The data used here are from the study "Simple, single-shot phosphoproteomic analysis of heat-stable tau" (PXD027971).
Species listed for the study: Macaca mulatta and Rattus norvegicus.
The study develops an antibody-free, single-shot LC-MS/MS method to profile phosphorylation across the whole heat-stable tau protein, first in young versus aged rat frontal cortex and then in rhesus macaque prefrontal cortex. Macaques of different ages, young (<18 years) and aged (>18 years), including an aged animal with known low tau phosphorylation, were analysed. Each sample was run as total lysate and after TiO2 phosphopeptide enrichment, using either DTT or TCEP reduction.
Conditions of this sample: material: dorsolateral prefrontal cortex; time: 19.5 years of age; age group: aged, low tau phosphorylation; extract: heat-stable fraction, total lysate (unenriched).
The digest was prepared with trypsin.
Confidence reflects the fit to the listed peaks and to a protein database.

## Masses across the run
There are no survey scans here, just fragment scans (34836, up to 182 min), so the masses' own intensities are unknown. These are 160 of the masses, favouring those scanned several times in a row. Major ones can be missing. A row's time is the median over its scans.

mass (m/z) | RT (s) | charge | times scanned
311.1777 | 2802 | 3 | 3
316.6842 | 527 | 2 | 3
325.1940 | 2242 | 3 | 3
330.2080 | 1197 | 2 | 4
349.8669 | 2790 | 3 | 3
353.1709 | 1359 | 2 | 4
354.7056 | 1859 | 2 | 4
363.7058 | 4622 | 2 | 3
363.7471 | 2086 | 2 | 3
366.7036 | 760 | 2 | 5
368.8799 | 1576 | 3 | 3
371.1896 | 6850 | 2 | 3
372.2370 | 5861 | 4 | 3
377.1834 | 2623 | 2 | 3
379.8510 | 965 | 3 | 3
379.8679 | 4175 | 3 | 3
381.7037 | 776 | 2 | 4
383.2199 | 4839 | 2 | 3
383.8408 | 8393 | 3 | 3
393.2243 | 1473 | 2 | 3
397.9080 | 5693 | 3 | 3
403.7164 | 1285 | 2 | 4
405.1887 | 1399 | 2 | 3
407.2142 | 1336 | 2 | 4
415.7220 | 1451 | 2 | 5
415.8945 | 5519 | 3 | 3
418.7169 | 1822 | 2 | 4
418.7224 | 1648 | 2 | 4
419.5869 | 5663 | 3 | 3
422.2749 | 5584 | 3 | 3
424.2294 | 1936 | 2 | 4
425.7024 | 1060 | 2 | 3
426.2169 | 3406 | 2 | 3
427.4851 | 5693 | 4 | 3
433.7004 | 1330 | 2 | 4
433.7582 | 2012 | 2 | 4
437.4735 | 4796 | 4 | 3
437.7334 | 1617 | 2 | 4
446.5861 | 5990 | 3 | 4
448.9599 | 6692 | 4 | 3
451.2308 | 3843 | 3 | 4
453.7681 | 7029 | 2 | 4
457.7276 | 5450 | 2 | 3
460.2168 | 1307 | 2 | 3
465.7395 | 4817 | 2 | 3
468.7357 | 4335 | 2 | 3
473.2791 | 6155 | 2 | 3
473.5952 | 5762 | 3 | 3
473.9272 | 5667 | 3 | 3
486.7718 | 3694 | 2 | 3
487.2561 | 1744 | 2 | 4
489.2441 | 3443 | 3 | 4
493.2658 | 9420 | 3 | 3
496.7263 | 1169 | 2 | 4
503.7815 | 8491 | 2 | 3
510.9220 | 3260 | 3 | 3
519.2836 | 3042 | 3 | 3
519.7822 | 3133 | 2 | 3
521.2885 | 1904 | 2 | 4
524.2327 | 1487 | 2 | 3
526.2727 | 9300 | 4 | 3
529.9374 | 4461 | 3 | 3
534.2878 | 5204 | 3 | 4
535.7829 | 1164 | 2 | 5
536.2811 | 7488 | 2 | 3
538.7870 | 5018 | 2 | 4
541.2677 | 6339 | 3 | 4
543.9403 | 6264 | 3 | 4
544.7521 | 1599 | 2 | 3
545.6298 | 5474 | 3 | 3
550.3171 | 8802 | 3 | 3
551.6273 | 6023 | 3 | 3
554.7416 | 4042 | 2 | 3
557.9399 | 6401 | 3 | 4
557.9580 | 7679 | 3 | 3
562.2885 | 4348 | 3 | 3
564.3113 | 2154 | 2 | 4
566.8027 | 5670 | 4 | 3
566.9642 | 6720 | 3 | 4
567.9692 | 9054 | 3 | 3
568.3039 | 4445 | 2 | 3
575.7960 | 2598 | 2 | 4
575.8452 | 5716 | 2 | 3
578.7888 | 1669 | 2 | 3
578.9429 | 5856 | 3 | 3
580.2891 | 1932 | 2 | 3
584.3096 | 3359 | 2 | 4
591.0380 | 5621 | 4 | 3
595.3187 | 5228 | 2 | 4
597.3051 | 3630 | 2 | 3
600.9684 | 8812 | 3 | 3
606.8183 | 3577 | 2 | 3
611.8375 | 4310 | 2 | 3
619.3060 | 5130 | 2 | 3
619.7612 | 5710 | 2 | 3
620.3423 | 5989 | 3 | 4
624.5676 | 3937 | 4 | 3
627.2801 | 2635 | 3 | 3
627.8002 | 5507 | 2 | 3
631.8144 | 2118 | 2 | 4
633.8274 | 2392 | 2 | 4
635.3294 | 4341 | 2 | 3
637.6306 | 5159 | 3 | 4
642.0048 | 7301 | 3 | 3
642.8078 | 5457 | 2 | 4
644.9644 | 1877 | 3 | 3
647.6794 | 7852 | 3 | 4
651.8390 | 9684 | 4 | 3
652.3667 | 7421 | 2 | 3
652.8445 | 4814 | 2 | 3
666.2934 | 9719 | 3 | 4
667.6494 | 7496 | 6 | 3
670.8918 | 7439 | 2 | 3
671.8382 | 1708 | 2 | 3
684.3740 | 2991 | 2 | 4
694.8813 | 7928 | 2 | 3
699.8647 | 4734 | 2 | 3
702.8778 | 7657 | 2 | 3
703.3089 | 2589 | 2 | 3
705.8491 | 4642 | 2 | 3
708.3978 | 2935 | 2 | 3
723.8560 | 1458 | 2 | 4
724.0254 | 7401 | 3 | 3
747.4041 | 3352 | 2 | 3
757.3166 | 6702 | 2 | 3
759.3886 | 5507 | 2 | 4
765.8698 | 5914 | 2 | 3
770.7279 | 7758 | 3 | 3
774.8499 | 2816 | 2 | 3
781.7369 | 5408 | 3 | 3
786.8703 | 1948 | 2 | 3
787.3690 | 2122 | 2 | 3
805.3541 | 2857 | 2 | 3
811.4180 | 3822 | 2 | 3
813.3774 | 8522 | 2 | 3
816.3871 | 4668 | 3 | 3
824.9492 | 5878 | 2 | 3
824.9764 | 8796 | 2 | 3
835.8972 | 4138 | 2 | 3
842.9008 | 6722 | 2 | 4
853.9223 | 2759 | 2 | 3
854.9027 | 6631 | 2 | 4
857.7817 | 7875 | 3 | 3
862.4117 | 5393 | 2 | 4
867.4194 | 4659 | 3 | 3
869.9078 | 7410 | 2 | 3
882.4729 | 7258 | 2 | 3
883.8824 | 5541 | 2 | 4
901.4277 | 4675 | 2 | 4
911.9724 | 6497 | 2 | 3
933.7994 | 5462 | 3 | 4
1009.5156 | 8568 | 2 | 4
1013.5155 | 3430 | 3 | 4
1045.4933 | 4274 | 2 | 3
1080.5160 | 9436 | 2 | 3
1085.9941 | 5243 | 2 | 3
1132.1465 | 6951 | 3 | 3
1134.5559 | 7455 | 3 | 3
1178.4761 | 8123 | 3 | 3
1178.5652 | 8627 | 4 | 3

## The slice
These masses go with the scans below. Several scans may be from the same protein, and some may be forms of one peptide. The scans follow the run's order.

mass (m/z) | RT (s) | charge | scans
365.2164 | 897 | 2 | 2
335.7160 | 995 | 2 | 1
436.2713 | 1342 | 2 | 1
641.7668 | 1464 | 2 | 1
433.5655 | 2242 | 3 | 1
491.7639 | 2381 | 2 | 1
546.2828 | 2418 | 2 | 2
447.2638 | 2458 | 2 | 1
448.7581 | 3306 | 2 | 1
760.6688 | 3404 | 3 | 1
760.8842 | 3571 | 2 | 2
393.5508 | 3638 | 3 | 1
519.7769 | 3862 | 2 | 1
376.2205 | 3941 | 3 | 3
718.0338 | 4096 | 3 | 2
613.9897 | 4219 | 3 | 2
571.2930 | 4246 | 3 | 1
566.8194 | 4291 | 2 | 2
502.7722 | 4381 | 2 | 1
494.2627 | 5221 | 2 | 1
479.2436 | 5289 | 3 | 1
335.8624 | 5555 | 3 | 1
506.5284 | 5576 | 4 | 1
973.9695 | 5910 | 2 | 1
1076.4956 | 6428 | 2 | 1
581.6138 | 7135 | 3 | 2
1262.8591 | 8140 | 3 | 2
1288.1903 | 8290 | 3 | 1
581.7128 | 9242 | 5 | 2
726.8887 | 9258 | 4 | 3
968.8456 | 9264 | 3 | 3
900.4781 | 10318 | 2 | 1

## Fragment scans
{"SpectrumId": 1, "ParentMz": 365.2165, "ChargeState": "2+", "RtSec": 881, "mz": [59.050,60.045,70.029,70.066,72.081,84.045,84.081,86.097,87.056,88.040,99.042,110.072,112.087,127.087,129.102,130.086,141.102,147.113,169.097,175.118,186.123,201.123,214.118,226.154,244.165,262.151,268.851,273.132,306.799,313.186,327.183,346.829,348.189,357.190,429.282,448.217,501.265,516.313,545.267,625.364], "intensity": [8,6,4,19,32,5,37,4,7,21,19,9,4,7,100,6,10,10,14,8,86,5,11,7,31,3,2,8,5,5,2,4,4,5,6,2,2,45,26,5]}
ID: NVSGKPK [highly likely]
Source protein: BTB/POZ domain-containing protein 8 (C1H1orf146, A0A5F8A6B3)
Marked peaks:
imm S: 60.045
imm P: 70.066
imm V: 72.081
imm K-NH3: 84.081
a1: 87.056
y1-H2O: 129.102
y1-NH3: 130.086
y1: 147.113
a2: 186.123
b2: 214.118
y2-H2O: 226.154
y2: 244.165
y4: 429.282
y5: 516.313

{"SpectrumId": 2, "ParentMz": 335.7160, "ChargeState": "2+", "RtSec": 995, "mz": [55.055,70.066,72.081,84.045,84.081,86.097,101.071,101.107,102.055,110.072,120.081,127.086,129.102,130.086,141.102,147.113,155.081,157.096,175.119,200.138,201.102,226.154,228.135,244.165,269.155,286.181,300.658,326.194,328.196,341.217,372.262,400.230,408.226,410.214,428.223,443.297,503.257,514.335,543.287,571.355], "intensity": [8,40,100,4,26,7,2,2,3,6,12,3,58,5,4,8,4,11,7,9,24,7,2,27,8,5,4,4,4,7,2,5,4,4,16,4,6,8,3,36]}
ID: VGAAKPK [almost certain]
Source protein: a variant or close relative of Histone H1b (EGK_14550, A0A8J8XDH1)
Marked peaks:
imm P: 70.066
imm V: 72.081
imm K-NH3: 84.081
imm K: 101.107
a2: 129.102
y1-NH3: 130.086
y1: 147.113
b2: 157.096
a3: 200.138
y2-H2O: 226.154
b3: 228.135
y2: 244.165
y6 2+: 286.181
GAAK internal: 328.196
y3: 372.262
y4: 443.297
y5: 514.335
y6: 571.355

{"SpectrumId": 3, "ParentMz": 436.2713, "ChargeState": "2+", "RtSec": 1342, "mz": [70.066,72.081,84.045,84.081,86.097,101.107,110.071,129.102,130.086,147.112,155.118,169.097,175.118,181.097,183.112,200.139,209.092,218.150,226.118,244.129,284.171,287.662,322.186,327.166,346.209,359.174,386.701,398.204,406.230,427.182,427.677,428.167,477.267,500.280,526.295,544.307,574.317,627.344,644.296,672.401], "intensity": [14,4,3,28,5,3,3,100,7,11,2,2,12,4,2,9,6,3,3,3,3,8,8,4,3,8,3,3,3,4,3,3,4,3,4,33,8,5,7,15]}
ID: AKKPTGAAK [almost certain]
Source protein: Histone H1b (EGK_14550, A0A8J8XDH1)
Marked peaks:
imm P: 70.066
imm K-NH3: 84.081
imm K: 101.107
y1-H2O: 129.102
y1-NH3: 130.086
y1: 147.112
b2-NH3: 183.112
b2: 200.139
y2: 218.150
PTGA internal: 327.166
y4: 346.209
PTGAA internal: 398.204
y6-H2O: 526.295
y6: 544.307
y7: 672.401

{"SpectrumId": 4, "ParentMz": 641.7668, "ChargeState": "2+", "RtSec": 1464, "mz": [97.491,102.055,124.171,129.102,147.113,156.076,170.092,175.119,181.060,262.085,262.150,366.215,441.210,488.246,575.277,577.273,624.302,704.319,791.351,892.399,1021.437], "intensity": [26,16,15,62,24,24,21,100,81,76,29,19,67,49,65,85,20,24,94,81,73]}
ID: NM(ox)ETSESPESR [almost certain]
Source protein: BTB/POZ domain-containing protein 8 (C1H1orf146, A0A5F8A6B3)
Marked peaks:
imm E: 102.055
y1: 175.119
b2: 262.085
y2: 262.150
y4: 488.246
y5: 575.277
y6: 704.319
y7: 791.351
y8: 892.399
y9: 1021.437

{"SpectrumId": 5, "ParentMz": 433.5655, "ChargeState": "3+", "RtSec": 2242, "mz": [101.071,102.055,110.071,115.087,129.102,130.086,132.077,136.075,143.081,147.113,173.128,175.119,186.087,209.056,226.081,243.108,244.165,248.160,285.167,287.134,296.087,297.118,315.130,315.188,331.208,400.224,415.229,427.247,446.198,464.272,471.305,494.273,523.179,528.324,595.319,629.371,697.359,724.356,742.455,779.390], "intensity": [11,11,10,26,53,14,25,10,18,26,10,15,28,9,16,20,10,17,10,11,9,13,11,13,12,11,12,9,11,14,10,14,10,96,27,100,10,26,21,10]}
ID: NQEGQITGARPK [almost certain]
Source protein: BTB/POZ domain-containing protein 8 (C1H1orf146, A0A5F8A6B3)
Marked peaks:
imm Q: 101.071
imm E: 102.055
y1-H2O: 129.102
y1-NH3: 130.086
y1: 147.113
GQ internal: 186.087
b2-NH3: 226.081
b2: 243.108
y2: 244.165
GAR internal: 285.167
QEG-H2O internal: 297.118
QEG internal: 315.130
y6 2+: 315.188
y8-NH3 2+: 427.247
y9 2+: 464.272
y4: 471.305
y5: 528.324
y6: 629.371
y7: 742.455

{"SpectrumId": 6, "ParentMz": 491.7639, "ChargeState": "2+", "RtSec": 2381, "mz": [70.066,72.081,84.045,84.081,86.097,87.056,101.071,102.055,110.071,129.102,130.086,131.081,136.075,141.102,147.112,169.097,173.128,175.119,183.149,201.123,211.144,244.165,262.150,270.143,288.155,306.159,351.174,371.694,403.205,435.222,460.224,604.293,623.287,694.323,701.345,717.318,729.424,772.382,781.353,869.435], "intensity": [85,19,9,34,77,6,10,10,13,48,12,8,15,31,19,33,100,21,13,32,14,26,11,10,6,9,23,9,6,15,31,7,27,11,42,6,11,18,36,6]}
ID: LPAPSEGSPK [almost certain]
Source protein: Calmodulin regulated spectrin associated protein family member 3 (CAMSAP3, A0A5F8API7)
Marked peaks:
imm P: 70.066
imm E-H2O: 84.045
imm K-NH3: 84.081
imm L/I: 86.097
imm E: 102.055
y1-H2O: 129.102
y1-NH3: 130.086
y1: 147.112
a2: 183.149
b2: 211.144
y2: 244.165
y7 2+: 351.174
y9 2+: 435.222
y6: 604.293
y7: 701.345
y8: 772.382
y9: 869.435

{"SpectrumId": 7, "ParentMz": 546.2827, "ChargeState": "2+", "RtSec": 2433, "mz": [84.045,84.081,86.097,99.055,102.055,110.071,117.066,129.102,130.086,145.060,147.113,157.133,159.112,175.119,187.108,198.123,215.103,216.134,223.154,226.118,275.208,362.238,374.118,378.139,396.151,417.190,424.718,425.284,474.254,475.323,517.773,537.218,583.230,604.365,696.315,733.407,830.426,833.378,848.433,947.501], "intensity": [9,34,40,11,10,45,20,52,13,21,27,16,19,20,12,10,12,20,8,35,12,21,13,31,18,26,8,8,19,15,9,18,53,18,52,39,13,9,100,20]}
ID: GSVDEELSKK [almost certain]
Source protein: Protein phosphatase 1 regulatory inhibitor subunit 2 (PPP1R2, F6T1H7)
Marked peaks:
imm E-H2O: 84.045
imm K-NH3: 84.081
imm L/I: 86.097
imm E: 102.055
a2: 117.066
y1-H2O: 129.102
y1-NH3: 130.086
b2: 145.060
y1: 147.113
SV-CO internal: 159.112
SV internal: 187.108
VD internal: 215.103
a3: 216.134
b3-H2O: 226.118
y2: 275.208
y3: 362.238
DEE internal: 374.118
y7 2+: 424.718
y8 2+: 474.254
y4: 475.323
y9 2+: 517.773
y5: 604.365
y6: 733.407
y7-H2O: 830.426
y7: 848.433
y8: 947.501

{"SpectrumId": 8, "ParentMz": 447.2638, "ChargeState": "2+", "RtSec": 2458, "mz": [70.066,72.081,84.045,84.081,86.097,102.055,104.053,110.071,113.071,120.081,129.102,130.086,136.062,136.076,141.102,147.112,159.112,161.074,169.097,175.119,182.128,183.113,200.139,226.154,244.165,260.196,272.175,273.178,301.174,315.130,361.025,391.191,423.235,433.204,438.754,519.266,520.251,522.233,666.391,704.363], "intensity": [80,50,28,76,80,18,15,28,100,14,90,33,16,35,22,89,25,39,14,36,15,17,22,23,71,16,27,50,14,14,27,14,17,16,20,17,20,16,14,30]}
ID: QVHTALPK [highly likely]
Source protein: BTB/POZ domain-containing protein 8 (C1H1orf146, A0A5F8A6B3)
Marked peaks:
imm P: 70.066
imm V: 72.081
imm Q-NH3: 84.045
imm K-NH3: 84.081
imm L/I: 86.097
imm H: 110.071
y1-H2O: 129.102
y1-NH3: 130.086
y1: 147.112
a2: 200.139
y2-H2O: 226.154
y2: 244.165
HTAL internal: 423.235
parent-NH3 2+: 438.754
b5-H2O: 519.266
b5-NH3: 520.251
y6: 666.391

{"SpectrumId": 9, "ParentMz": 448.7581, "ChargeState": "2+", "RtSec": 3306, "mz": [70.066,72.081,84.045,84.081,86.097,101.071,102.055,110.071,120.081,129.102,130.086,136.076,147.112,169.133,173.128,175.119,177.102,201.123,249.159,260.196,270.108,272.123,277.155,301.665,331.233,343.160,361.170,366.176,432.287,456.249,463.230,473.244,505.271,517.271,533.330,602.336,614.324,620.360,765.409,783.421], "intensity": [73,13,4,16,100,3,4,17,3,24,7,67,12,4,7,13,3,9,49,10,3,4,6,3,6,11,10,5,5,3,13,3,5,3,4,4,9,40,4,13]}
ID: LYSTTALK [almost certain]
Source protein: BTB/POZ domain-containing protein 8 (C1H1orf146, A0A5F8A6B3)
Marked peaks:
imm K-NH3: 84.081
imm L/I: 86.097
y1-H2O: 129.102
y1-NH3: 130.086
imm Y: 136.076
y1: 147.112
a2: 249.159
y2: 260.196
b2: 277.155
y3: 331.233
STTA internal: 361.170
y5: 533.330
y6: 620.360
y7-H2O: 765.409
y7: 783.421
Probable co-eluting peptide: HIDPPPAPVQDR (3+), giving y1 175.119, b3 366.176, b4 463.230, y4 517.271, y5 614.324

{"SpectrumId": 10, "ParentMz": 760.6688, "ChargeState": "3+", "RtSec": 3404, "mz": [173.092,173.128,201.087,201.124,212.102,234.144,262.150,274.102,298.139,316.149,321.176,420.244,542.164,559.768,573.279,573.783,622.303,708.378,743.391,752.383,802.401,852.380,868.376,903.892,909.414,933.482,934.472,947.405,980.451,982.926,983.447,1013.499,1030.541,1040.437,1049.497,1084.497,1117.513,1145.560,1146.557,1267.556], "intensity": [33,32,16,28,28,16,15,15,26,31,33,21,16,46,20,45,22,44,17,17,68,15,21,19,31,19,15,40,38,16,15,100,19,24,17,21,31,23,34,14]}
ID: LSDASAMDEDKHATADSDVSSK [almost certain]
Source protein: BTB/POZ domain-containing protein 8 (C1H1orf146, A0A5F8A6B3)
Marked peaks:
a2: 173.128
b2: 201.124
y2: 234.144
SDA internal: 274.102
b3-H2O: 298.139
b3: 316.149
y3: 321.176
y4: 420.244
y6: 622.303
y16 2+: 868.376
y17 2+: 903.892
y9: 909.414
y18 2+: 947.405
y10: 980.451
y19 2+: 982.926
y20 2+: 1040.437
y11: 1117.513

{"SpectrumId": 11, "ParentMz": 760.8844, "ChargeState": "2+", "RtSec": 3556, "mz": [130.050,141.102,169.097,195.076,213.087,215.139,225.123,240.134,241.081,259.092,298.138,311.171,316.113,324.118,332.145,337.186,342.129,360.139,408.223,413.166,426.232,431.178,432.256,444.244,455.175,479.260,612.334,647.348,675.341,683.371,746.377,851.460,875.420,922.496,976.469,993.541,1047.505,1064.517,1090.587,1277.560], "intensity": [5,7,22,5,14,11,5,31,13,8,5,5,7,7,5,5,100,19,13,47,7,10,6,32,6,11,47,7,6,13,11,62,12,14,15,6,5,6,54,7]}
ID: (ac)-SETAPAAPAAPAPAEK [almost certain]
Source protein: Histone H1b (EGK_14550, A0A8J8XDH1)
Marked peaks:
b1: 130.050
AP-CO internal: 141.102
AP internal: 169.097
APA internal: 240.134
b2-H2O: 241.081
b2: 259.092
PAE internal: 298.138
APAA internal: 311.171
a3: 332.145
PAAP internal: 337.186
b3-H2O: 342.129
b3: 360.139
PAAPA internal: 408.223
b4-H2O: 413.166
y9 2+: 426.232
b4: 431.178
y4: 444.244
PAAPAA internal: 479.260
y6: 612.334
y7: 683.371
y9: 851.460
y10: 922.496
y11: 993.541
y12: 1090.587

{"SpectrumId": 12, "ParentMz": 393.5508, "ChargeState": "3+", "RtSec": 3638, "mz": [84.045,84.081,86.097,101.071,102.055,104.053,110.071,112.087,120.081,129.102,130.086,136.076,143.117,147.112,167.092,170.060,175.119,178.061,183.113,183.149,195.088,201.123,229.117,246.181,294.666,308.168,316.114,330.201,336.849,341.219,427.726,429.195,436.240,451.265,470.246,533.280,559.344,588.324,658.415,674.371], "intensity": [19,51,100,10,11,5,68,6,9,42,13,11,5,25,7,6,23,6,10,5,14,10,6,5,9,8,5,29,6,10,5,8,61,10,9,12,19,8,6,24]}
ID: LGHPDTLNRR [highly likely]
Source protein: Protein S100 (S100A9, F7F8G8)
Marked peaks:
imm L/I: 86.097
imm H: 110.071
imm R-NH3: 112.087
a2: 143.117
GH-CO internal: 167.092
y1: 175.119
GH internal: 195.088
b3: 308.168
y5 2+: 330.201
y8 3+: 336.849
y7-NH3 2+: 427.726
y7 2+: 436.240
y9 2+: 533.280

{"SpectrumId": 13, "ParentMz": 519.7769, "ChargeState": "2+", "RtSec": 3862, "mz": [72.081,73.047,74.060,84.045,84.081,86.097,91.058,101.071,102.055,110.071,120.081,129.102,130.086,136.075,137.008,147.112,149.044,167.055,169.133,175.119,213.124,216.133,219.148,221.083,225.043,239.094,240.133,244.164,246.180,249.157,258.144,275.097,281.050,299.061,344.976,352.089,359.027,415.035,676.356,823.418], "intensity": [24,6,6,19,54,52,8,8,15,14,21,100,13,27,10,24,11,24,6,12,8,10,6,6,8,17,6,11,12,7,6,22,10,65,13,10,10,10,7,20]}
ID: SKFLDSDVK [almost certain]
Source protein: BTB/POZ domain-containing protein 8 (C1H1orf146, A0A5F8A6B3)
Marked peaks:
imm V: 72.081
imm K-NH3: 84.081
imm L/I: 86.097
imm F: 120.081
y1-H2O: 129.102
y1-NH3: 130.086
y1: 147.112
b2: 216.133
y2: 246.180
y6: 676.356
y7: 823.418

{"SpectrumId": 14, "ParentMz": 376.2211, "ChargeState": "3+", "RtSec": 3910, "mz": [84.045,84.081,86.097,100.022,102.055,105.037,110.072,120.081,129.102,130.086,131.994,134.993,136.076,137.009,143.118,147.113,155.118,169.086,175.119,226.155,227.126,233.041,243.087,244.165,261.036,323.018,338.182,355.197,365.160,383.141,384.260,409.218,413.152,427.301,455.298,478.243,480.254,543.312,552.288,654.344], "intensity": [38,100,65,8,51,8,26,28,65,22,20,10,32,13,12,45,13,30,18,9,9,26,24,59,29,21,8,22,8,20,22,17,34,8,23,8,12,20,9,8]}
ID: KLAAAEGLEPK [almost certain]
Source protein: Protein phosphatase 1 regulatory inhibitor subunit 2 (PPP1R2, F6T1H7)
Marked peaks:
imm E-H2O: 84.045
imm K-NH3: 84.081
imm L/I: 86.097
imm E: 102.055
y1-H2O: 129.102
y1-NH3: 130.086
y1: 147.113
y2-H2O: 226.155
y2: 244.165
y3-H2O: 355.197
b4: 384.260
a5: 427.301
b5: 455.298
y5: 543.312
y6-H2O: 654.344

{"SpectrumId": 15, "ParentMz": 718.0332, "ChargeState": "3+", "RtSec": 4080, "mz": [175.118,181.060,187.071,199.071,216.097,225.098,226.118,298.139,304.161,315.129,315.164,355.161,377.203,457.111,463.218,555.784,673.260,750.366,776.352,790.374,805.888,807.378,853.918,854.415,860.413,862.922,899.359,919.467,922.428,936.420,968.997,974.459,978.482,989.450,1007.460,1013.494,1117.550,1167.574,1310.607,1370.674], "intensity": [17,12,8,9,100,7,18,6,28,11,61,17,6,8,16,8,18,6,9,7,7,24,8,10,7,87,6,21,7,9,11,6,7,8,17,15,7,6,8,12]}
ID: SQVLPQEGPVKESHSTATEK [highly likely]
Source protein: BTB/POZ domain-containing protein 8 (C1H1orf146, A0A5F8A6B3)
Marked peaks:
EG internal: 187.071
b2-NH3: 199.071
b2: 216.097
SH internal: 225.098
PQ internal: 226.118
b3-NH3: 298.139
QEG internal: 315.129
b3: 315.164
PQE internal: 355.161
y3: 377.203
y14 2+: 750.366
y15-NH3 2+: 805.888
y16-H2O 2+: 853.918
y16-NH3 2+: 854.415
y8: 860.413
y16 2+: 862.922
y17 2+: 919.467
y18 2+: 968.997
y9: 989.450
y10: 1117.550
y13: 1370.674

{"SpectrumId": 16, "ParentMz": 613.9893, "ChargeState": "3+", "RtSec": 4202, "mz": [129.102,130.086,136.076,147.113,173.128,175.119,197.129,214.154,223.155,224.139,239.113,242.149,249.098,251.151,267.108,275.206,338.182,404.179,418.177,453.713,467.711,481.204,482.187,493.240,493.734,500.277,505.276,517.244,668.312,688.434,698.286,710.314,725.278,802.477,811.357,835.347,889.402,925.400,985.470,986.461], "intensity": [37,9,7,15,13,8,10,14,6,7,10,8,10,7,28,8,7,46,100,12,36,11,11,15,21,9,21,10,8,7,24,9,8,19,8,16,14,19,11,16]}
ID: SIHEQDTNINNSVLKK [almost certain]
Source protein: BTB/POZ domain-containing protein 8 (C1H1orf146, A0A5F8A6B3)
Marked peaks:
y1-H2O: 129.102
y1-NH3: 130.086
y1: 147.113
a2: 173.128
y2: 275.206
b3: 338.182
y6: 688.434
b6: 710.314
y7: 802.477
b7: 811.357
b8: 925.400

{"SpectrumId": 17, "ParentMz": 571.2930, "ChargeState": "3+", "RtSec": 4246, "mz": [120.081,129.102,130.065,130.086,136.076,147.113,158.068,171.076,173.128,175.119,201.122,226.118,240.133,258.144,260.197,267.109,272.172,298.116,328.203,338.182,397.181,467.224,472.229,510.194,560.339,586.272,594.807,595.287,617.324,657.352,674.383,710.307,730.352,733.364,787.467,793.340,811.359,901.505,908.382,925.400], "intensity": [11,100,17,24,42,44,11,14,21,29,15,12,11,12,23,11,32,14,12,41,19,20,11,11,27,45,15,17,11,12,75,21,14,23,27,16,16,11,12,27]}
Compared with scan 16, this peptide measures about 128.09 Da lighter. The peaks in common include that scan's b3, b6, b7, b8 and y1. Shifted by that mass: scan 16's y6 to 560.339 (y5 here), y7 to 674.383 (y6 here).
ID: SIHEQDTNINNSVLK [almost certain]
Source protein: BTB/POZ domain-containing protein 8 (C1H1orf146, A0A5F8A6B3)
Marked peaks:
y1-H2O: 129.102
y1-NH3: 130.086
y1: 147.113
a2: 173.128
b2: 201.122
y2: 260.197
HE internal: 267.109
b3: 338.182
b7-H2O 2+: 397.181
b4: 467.224
HEQD internal: 510.194
y5: 560.339
b5: 595.287
y6-NH3: 657.352
y6: 674.383
b6: 710.307
y7: 787.467
b7-H2O: 793.340
b7: 811.359
y8: 901.505
b8: 925.400

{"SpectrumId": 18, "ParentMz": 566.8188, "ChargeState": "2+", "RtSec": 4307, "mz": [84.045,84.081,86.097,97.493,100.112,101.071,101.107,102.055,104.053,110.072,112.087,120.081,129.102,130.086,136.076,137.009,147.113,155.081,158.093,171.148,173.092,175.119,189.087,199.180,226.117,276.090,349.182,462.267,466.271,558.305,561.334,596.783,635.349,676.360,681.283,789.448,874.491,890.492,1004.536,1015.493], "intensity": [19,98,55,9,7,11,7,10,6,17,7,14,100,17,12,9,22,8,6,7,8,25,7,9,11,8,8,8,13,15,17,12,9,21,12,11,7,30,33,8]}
ID: KNTIDVLSSR [almost certain]
Source protein: BTB/POZ domain-containing protein 8 (C1H1orf146, A0A5F8A6B3)
Marked peaks:
imm K-NH3: 84.081
imm L/I: 86.097
a1: 101.107
imm R-NH3: 112.087
y1-NH3: 158.093
y1: 175.119
b2-NH3: 226.117
y3: 349.182
y4: 462.267
parent-NH3 2+: 558.305
y5: 561.334
y6: 676.360
y7: 789.448
y8: 890.492
y9: 1004.536

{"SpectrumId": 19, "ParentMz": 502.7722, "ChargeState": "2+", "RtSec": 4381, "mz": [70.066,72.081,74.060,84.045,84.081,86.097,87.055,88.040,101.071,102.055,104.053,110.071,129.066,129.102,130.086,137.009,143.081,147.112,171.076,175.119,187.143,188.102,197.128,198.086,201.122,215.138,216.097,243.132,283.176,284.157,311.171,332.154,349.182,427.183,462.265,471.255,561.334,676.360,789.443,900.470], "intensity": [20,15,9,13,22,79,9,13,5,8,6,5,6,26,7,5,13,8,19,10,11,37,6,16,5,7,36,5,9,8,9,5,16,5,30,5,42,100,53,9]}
Compared with scan 18, the neutral mass is about 128.09 Da lighter. The peaks in common include scan 18's y1, y3, y4, y5, y6 and y7.
ID: NTIDVLSSR [almost certain]
Source protein: BTB/POZ domain-containing protein 8 (C1H1orf146, A0A5F8A6B3)
Marked peaks:
imm V: 72.081
imm T: 74.060
imm L/I: 86.097
a1: 87.055
imm D: 88.040
y1: 175.119
TI-CO internal: 187.143
a2: 188.102
TI-H2O internal: 197.128
b2-H2O: 198.086
LS internal: 201.122
TI internal: 215.138
b2: 216.097
b3-H2O: 311.171
y3-NH3: 332.154
y3: 349.182
b4-NH3: 427.183
y4: 462.265
y5: 561.334
y6: 676.360
y7: 789.443

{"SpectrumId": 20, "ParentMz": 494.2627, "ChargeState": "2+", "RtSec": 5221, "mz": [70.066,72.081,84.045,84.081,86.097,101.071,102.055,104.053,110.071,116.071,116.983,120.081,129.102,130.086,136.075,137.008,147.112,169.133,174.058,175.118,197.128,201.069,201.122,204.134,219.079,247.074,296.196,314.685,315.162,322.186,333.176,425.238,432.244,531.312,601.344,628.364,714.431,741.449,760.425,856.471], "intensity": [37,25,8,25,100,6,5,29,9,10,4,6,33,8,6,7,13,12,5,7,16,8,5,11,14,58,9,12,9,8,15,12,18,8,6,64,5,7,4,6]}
ID: MDIPVVEGK [almost certain]
Source protein: Putative monooxygenase p33MONOX (KIAA1191, A0A1D5QAK4)
Marked peaks:
imm P: 70.066
imm V: 72.081
imm E-H2O: 84.045
imm K-NH3: 84.081
imm L/I: 86.097
imm E: 102.055
imm M: 104.053
y1-H2O: 129.102
y1-NH3: 130.086
y1: 147.112
PV-CO internal: 169.133
PV internal: 197.128
y2: 204.134
a2: 219.079
b2: 247.074
PVV internal: 296.196
y6 2+: 314.685
y3-H2O: 315.162
y3: 333.176
DIPV internal: 425.238
y4: 432.244
y5: 531.312
y6: 628.364
y7: 741.449
y8: 856.471

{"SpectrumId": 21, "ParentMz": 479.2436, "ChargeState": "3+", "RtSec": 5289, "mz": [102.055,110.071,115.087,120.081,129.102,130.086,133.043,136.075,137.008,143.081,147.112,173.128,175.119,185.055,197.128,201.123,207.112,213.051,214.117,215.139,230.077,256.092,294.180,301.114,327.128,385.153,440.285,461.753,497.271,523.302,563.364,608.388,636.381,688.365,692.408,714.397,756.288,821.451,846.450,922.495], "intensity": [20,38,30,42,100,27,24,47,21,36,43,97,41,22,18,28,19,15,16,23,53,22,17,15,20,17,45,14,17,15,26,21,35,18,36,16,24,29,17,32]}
ID: DNAAAATEEFIKR [almost certain]
Source protein: Fructose-bisphosphate aldolase (EGK_08328, A0A8J8Y737)
Marked peaks:
imm E: 102.055
imm F: 120.081
y1: 175.119
b2-NH3: 213.051
AAA internal: 214.117
b2: 230.077
b3: 301.114
y7 2+: 461.753
y8 2+: 497.271
y4: 563.364
y5: 692.408
y6: 821.451
y7: 922.495

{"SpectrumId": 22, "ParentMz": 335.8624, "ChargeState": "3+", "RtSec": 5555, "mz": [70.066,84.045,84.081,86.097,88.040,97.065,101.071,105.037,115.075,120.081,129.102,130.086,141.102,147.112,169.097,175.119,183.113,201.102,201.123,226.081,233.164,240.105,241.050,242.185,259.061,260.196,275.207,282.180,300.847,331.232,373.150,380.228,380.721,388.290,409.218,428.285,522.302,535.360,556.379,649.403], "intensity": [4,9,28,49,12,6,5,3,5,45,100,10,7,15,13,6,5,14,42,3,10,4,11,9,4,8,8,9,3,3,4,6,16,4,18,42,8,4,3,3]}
ID: DLQNFLKK [almost certain]
Source protein: Protein S100 (S100A9, F7F8G8)
Marked peaks:
imm Q-NH3: 84.045
imm K-NH3: 84.081
imm L/I: 86.097
a1: 88.040
imm Q: 101.071
imm F: 120.081
y1-H2O: 129.102
y1-NH3: 130.086
y1: 147.112
a2: 201.123
y2: 275.207
y6-NH3 2+: 380.721
y3: 388.290
y4: 535.360
y5: 649.403

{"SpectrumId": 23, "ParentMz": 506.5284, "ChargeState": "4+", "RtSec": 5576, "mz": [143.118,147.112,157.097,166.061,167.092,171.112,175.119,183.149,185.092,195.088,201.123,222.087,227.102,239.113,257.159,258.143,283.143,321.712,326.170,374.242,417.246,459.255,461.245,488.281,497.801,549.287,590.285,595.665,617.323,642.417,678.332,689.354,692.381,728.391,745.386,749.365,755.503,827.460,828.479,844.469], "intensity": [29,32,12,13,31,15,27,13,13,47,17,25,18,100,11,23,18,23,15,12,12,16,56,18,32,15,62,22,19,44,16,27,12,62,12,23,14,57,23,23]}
ID: THPSSQRPLKSETSIVQK [about even]
Source protein: BTB/POZ domain-containing protein 8 (C1H1orf146, A0A5F8A6B3), if the peptide is right
Marked peaks:
y1: 147.112
b2: 239.113
y2-H2O: 257.159
y2-NH3: 258.143
y3: 374.242
y16 3+: 595.665
y15 2+: 844.469

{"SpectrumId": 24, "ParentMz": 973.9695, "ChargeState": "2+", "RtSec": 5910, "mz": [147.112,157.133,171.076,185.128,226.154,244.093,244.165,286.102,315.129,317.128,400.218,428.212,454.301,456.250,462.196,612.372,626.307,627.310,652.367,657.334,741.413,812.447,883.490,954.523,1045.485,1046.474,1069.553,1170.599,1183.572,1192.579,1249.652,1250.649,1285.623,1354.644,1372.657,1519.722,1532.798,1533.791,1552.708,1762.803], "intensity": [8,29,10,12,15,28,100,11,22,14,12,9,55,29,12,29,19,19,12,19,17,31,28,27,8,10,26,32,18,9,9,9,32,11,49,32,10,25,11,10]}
ID: AIGGEFSDTDAAAEGTPLPK [almost certain]
Source protein: Transforming acidic coiled-coil-containing protein C-terminal domain-containing protein (EGK_18863, G7MZ51)
Marked peaks:
y1: 147.112
a2: 157.133
b2: 185.128
y2-H2O: 226.154
GGE internal: 244.093
y2: 244.165
a5: 400.218
b5: 428.212
y4: 454.301
y6: 612.372
y7: 741.413
y8: 812.447
y9: 883.490
y10: 954.523
y11: 1069.553
y12: 1170.599
y13: 1285.623
y14-H2O: 1354.644
y14: 1372.657
y15: 1519.722
y18: 1762.803

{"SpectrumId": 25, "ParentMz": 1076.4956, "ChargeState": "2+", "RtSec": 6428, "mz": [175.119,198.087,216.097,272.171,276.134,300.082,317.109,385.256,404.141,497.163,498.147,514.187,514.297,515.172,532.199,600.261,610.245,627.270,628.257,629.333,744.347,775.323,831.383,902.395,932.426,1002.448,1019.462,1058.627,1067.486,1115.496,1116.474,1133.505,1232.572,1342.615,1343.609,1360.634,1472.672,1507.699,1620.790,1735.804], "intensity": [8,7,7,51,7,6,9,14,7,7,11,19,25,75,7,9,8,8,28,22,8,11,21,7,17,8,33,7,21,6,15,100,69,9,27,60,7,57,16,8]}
ID: QSSNDLFQVNSTSDDEIPR [almost certain]
Source protein: BTB/POZ domain-containing protein 8 (C1H1orf146, A0A5F8A6B3)
Marked peaks:
y1: 175.119
b2-H2O: 198.087
b2: 216.097
y2: 272.171
FQ internal: 276.134
SND internal: 317.109
y3: 385.256
SSND internal: 404.141
b5-H2O: 514.187
y4: 514.297
b5-NH3: 515.172
b5: 532.199
b6-H2O: 627.270
b6-NH3: 628.257
y6: 744.347
b7-NH3: 775.323
y7: 831.383
b8-H2O: 902.395
y8: 932.426
b9-NH3: 1002.448
parent-H2O 2+: 1067.486
y11: 1232.572
y12-H2O: 1342.615
y12-NH3: 1343.609
y12: 1360.634
y13: 1507.699
y14: 1620.790
y15: 1735.804

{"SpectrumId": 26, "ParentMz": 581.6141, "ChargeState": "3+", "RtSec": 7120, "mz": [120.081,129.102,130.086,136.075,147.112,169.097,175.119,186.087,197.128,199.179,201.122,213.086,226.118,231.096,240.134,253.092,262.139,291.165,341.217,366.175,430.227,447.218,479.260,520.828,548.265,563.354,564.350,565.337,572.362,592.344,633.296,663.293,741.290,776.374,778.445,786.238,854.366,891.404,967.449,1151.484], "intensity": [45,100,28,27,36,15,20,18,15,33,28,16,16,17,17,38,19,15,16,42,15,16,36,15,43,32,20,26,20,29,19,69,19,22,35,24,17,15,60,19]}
ID: IIDHIMEDLDTNADK [almost certain]
Source protein: Protein S100 (S100A9, F7F8G8)
Marked peaks:
y1-H2O: 129.102
y1-NH3: 130.086
y1: 147.112
a2: 199.179
b4 2+: 240.134
y2: 262.139
IDH internal: 366.175
y4: 447.218
b4: 479.260
y5: 548.265
a5: 564.350
b5: 592.344
y6: 663.293
y7: 776.374
y8: 891.404
b8: 967.449
y10: 1151.484

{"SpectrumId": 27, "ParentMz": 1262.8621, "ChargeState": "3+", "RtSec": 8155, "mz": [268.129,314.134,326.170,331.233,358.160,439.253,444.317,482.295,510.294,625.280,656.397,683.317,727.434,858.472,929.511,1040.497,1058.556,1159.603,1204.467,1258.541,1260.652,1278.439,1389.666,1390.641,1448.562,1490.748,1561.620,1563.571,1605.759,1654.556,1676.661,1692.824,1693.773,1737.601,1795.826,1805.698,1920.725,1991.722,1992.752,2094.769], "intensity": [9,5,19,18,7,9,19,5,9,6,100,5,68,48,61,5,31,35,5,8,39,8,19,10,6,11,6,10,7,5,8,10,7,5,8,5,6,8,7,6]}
ID: IDEPSTPYHSMMGDDEDACSDTETTEAMAPDILAK [highly likely]
Source protein: Protein phosphatase 1 regulatory inhibitor subunit 2 (PPP1R2, F6T1H7)
Marked peaks:
EPS internal: 314.134
PDI internal: 326.170
y3: 331.233
b3: 358.160
PDIL internal: 439.253
y4: 444.317
PDILA internal: 510.294
b6-H2O: 625.280
y6: 656.397
PSTPYH internal: 683.317
y7: 727.434
y8: 858.472
y9: 929.511
y10: 1058.556
y11: 1159.603
b11: 1258.541
y12: 1260.652
y14: 1490.748
b14: 1561.620
y15: 1605.759
b15: 1676.661
y17: 1795.826
b16: 1805.698
b17: 1920.725
b19: 2094.769

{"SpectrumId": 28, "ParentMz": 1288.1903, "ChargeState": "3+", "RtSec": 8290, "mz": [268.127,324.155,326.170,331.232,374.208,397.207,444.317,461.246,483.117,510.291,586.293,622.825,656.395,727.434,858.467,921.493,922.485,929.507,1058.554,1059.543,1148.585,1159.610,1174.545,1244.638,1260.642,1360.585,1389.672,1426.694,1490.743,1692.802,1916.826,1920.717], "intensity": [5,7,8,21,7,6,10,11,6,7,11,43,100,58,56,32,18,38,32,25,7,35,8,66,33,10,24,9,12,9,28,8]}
ID: IDEPSTPYHSM(ox)MGDDEDAC(cam)SDTETTEAMAPDILAK selected as M+3 [less likely]; or IDEPSTPYHSMM(ox)GDDEDAC(cam)SDTETTEAMAPDILAK selected as M+3 [less likely]; or IDEP(ox)STPYHSMMGDDEDAC(cam)SDTETTEAMAPDILAK selected as M+3 [less likely]; or IDEPSTP(ox)YHSMMGDDEDAC(cam)SDTETTEAMAPDILAK selected as M+3 [less likely]
Source protein: Protein phosphatase 1 regulatory inhibitor subunit 2 (PPP1R2, F6T1H7)
Marked peaks (first sequence):
PDI internal: 326.170
y3: 331.232
APDI internal: 397.207
y4: 444.317
PDILA internal: 510.291
y6: 656.395
y7: 727.434
y8: 858.467
y9: 929.507
y10: 1058.554
y11: 1159.610
y12: 1260.642
y13: 1389.672
y14: 1490.743
y16: 1692.802

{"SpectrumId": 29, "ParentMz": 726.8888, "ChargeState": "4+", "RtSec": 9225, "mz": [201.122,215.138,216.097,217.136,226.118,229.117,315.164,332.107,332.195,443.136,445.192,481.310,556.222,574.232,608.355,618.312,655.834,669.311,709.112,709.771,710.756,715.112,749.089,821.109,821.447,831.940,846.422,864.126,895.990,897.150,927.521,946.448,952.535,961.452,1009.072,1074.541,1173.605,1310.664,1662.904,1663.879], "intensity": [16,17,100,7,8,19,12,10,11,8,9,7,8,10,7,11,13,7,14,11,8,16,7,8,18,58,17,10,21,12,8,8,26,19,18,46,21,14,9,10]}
ID: SQVETDDLILKPGVVHVIDIDRGEEK [almost certain]
Source protein: Aquaporin-4 (EGK_09598, A0A8J8YNJ5)
Marked peaks:
VE-CO internal: 201.122
b2: 216.097
VE internal: 229.117
b3: 315.164
TDD internal: 332.107
y4-NH3: 445.192
y5: 618.312
y11 2+: 655.834
y19 3+: 710.756
y20 3+: 749.089
y22 3+: 821.109
y22 3+ iso1: 821.447
y15 2+: 831.940
y7: 846.422
y23 3+: 864.126
y16 2+: 895.990
y24 3+: 897.150
y17 2+: 952.535
y8: 961.452
y18 2+: 1009.072
y9: 1074.541
y10: 1173.605
y11: 1310.664

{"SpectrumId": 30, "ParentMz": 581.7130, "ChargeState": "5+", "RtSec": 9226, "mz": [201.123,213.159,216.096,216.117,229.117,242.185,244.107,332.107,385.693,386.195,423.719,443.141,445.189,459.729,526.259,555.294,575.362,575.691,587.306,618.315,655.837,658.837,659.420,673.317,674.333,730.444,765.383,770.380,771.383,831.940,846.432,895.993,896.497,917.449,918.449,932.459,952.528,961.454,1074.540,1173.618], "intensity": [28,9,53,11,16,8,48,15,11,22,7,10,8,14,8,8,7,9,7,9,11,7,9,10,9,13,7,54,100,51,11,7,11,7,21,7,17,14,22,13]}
Same neutral mass as scan 29, at another charge and at about the same time. The peaks in common include scan 29's y7, y8, y9, y10, y11 2+, y15 2+, y16 2+ and y17 2+.
ID: SQVETDDLILKPGVVHVIDIDRGEEK [highly likely]
Source protein: Aquaporin-4 (EGK_09598, A0A8J8YNJ5)
Marked peaks:
b2: 216.096
TDD internal: 332.107
y7 2+: 423.719
y4-NH3: 445.189
y10 2+: 587.306
y5: 618.315
y11 2+: 655.837
y15 2+: 831.940
y7: 846.432
y16 2+: 895.993
y16 2+ iso1: 896.497
y17 2+: 952.528
y8: 961.454
y9: 1074.540
y10: 1173.618

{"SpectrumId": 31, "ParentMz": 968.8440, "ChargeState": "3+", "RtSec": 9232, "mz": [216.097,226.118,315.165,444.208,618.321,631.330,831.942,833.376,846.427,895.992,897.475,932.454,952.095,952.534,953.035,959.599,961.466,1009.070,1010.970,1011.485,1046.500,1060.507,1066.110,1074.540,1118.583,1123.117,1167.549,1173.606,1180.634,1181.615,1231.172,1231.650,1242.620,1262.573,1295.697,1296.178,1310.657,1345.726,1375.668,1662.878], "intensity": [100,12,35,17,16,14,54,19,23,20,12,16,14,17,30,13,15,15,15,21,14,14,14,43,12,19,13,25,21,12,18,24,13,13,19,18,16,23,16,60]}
Same neutral mass as scan 29, in a different charge state and at about the same time. Shared peaks include scan 29's y8, y9, y10, y11, y15 2+, y16 2+, y17 2+ and y18 2+.
ID: SQVETDDLILKPGVVHVIDIDRGEEK [almost certain]
Source protein: Aquaporin-4 (EGK_09598, A0A8J8YNJ5)
Marked peaks:
b2: 216.097
b3: 315.165
b4: 444.208
y5: 618.321
y15 2+: 831.942
y7: 846.427
y16 2+: 895.992
y17 2+: 952.534
y17 2+ iso1: 953.035
y8: 961.466
y18 2+: 1009.070
y9: 1074.540
y20 2+: 1123.117
y10: 1173.606
y21 2+: 1180.634
y22 2+: 1231.172
y23 2+: 1295.697
y11: 1310.657
y15: 1662.878

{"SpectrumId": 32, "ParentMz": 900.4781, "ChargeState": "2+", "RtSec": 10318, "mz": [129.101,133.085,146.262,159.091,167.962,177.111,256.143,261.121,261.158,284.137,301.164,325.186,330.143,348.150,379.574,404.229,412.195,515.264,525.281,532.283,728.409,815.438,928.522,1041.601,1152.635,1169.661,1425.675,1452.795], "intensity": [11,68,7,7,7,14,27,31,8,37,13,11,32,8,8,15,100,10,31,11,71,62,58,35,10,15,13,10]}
ID: (ac)-AFSPWQILSPVQWAK [almost certain]
Source protein: Transforming acidic coiled-coil-containing protein C-terminal domain-containing protein (EGK_18863, G7MZ51)
Marked peaks:
y1-H2O: 129.101
imm W: 159.091
PW-CO internal: 256.143
b2: 261.121
PW internal: 284.137
PVQ internal: 325.186
b3-H2O: 330.143
b3: 348.150
y3: 404.229
PWQ internal: 412.195
y4-NH3: 515.264
PWQI internal: 525.281
y4: 532.283
y6: 728.409
y7: 815.438
y8: 928.522
y9: 1041.601
y10-NH3: 1152.635
y10: 1169.661
y12: 1452.795

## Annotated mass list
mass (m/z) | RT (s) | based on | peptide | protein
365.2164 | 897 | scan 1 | NVSGKPK | C1H1orf146
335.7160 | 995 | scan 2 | VGAAKPK | a variant or close relative of Histone H1b (A0A8J8XDH1)
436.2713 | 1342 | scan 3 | AKKPTGAAK | Histone H1b (A0A8J8XDH1)
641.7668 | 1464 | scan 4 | NM(ox)ETSESPESR | C1H1orf146
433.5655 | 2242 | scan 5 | NQEGQITGARPK | C1H1orf146
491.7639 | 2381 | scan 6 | LPAPSEGSPK | CAMSAP3
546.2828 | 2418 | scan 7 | GSVDEELSKK | PPP1R2
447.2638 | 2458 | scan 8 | QVHTALPK | C1H1orf146
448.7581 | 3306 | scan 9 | LYSTTALK | C1H1orf146
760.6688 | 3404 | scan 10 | LSDASAMDEDKHATADSDVSSK | C1H1orf146
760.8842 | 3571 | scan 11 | (ac)-SETAPAAPAAPAPAEK | Histone H1b (A0A8J8XDH1)
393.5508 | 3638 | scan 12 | LGHPDTLNRR | S100A9
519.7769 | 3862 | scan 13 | SKFLDSDVK | C1H1orf146
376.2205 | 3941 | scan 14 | KLAAAEGLEPK | PPP1R2
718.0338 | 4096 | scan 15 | SQVLPQEGPVKESHSTATEK | C1H1orf146
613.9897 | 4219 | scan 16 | SIHEQDTNINNSVLKK | C1H1orf146
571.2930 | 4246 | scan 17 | SIHEQDTNINNSVLK | C1H1orf146
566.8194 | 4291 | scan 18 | KNTIDVLSSR | C1H1orf146
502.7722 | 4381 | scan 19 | NTIDVLSSR | C1H1orf146
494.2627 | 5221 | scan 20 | MDIPVVEGK | Putative monooxygenase p33MONOX (A0A1D5QAK4)
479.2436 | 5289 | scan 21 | DNAAAATEEFIKR | Fructose-bisphosphate aldolase (A0A8J8Y737)
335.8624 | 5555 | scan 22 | DLQNFLKK | S100A9
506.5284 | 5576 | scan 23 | THPSSQRPLKSETSIVQK (uncertain) | C1H1orf146, if the peptide is right
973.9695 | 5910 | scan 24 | AIGGEFSDTDAAAEGTPLPK | Transforming acidic coiled-coil-containing protein C-terminal domain-containing protein (G7MZ51)
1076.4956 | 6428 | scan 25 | QSSNDLFQVNSTSDDEIPR | C1H1orf146
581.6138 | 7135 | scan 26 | IIDHIMEDLDTNADK | S100A9
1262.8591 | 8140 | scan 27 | IDEPSTPYHSMMGDDEDACSDTETTEAMAPDILAK | PPP1R2
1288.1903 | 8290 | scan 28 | IDEPSTPYHSM(ox)MGDDEDAC(cam)SDTETTEAMAPDILAK selected as M+3 (site uncertain) | PPP1R2
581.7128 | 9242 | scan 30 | SQVETDDLILKPGVVHVIDIDRGEEK | Aquaporin-4 (A0A8J8YNJ5)
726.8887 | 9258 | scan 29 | SQVETDDLILKPGVVHVIDIDRGEEK | Aquaporin-4 (A0A8J8YNJ5)
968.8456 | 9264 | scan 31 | SQVETDDLILKPGVVHVIDIDRGEEK | Aquaporin-4 (A0A8J8YNJ5)
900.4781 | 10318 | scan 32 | (ac)-AFSPWQILSPVQWAK | Transforming acidic coiled-coil-containing protein C-terminal domain-containing protein (G7MZ51)

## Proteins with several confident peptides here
- Scans 1, 4, 5, 8, 9, 10, 13, 15, 16, 17, 18, 19 and 25: 13 peptides of BTB/POZ domain-containing protein 8 (C1H1orf146, A0A5F8A6B3). These scans cover residues 799-805, 854-865, 974-989, 1075-1082, 1255-1262, 1350-1371, 1385-1395, 1497-1515, 1707-1716, 1741-1749 and 1782-1801 of its 1964 residues. Scan 23 may belong here too.
- Scans 2, 3 and 11: 3 peptides of Histone H1b (EGK_14550, A0A8J8XDH1) or of its close relatives.
- Scans 7, 14, 27 and 28: 3 peptides of Protein phosphatase 1 regulatory inhibitor subunit 2 (PPP1R2, F6T1H7). These scans cover residues 34-43 and 68-113 of its 205 residues.
- Scans 12, 22 and 26: 3 peptides of Protein S100 (S100A9, F7F8G8). These scans cover residues 26-35, 44-51 and 58-72 of its 114 residues.
- Scans 24 and 32: 2 peptides of Transforming acidic coiled-coil-containing protein C-terminal domain-containing protein (EGK_18863, G7MZ51). These scans cover residues 2-16 and 242-261 of its 818 residues.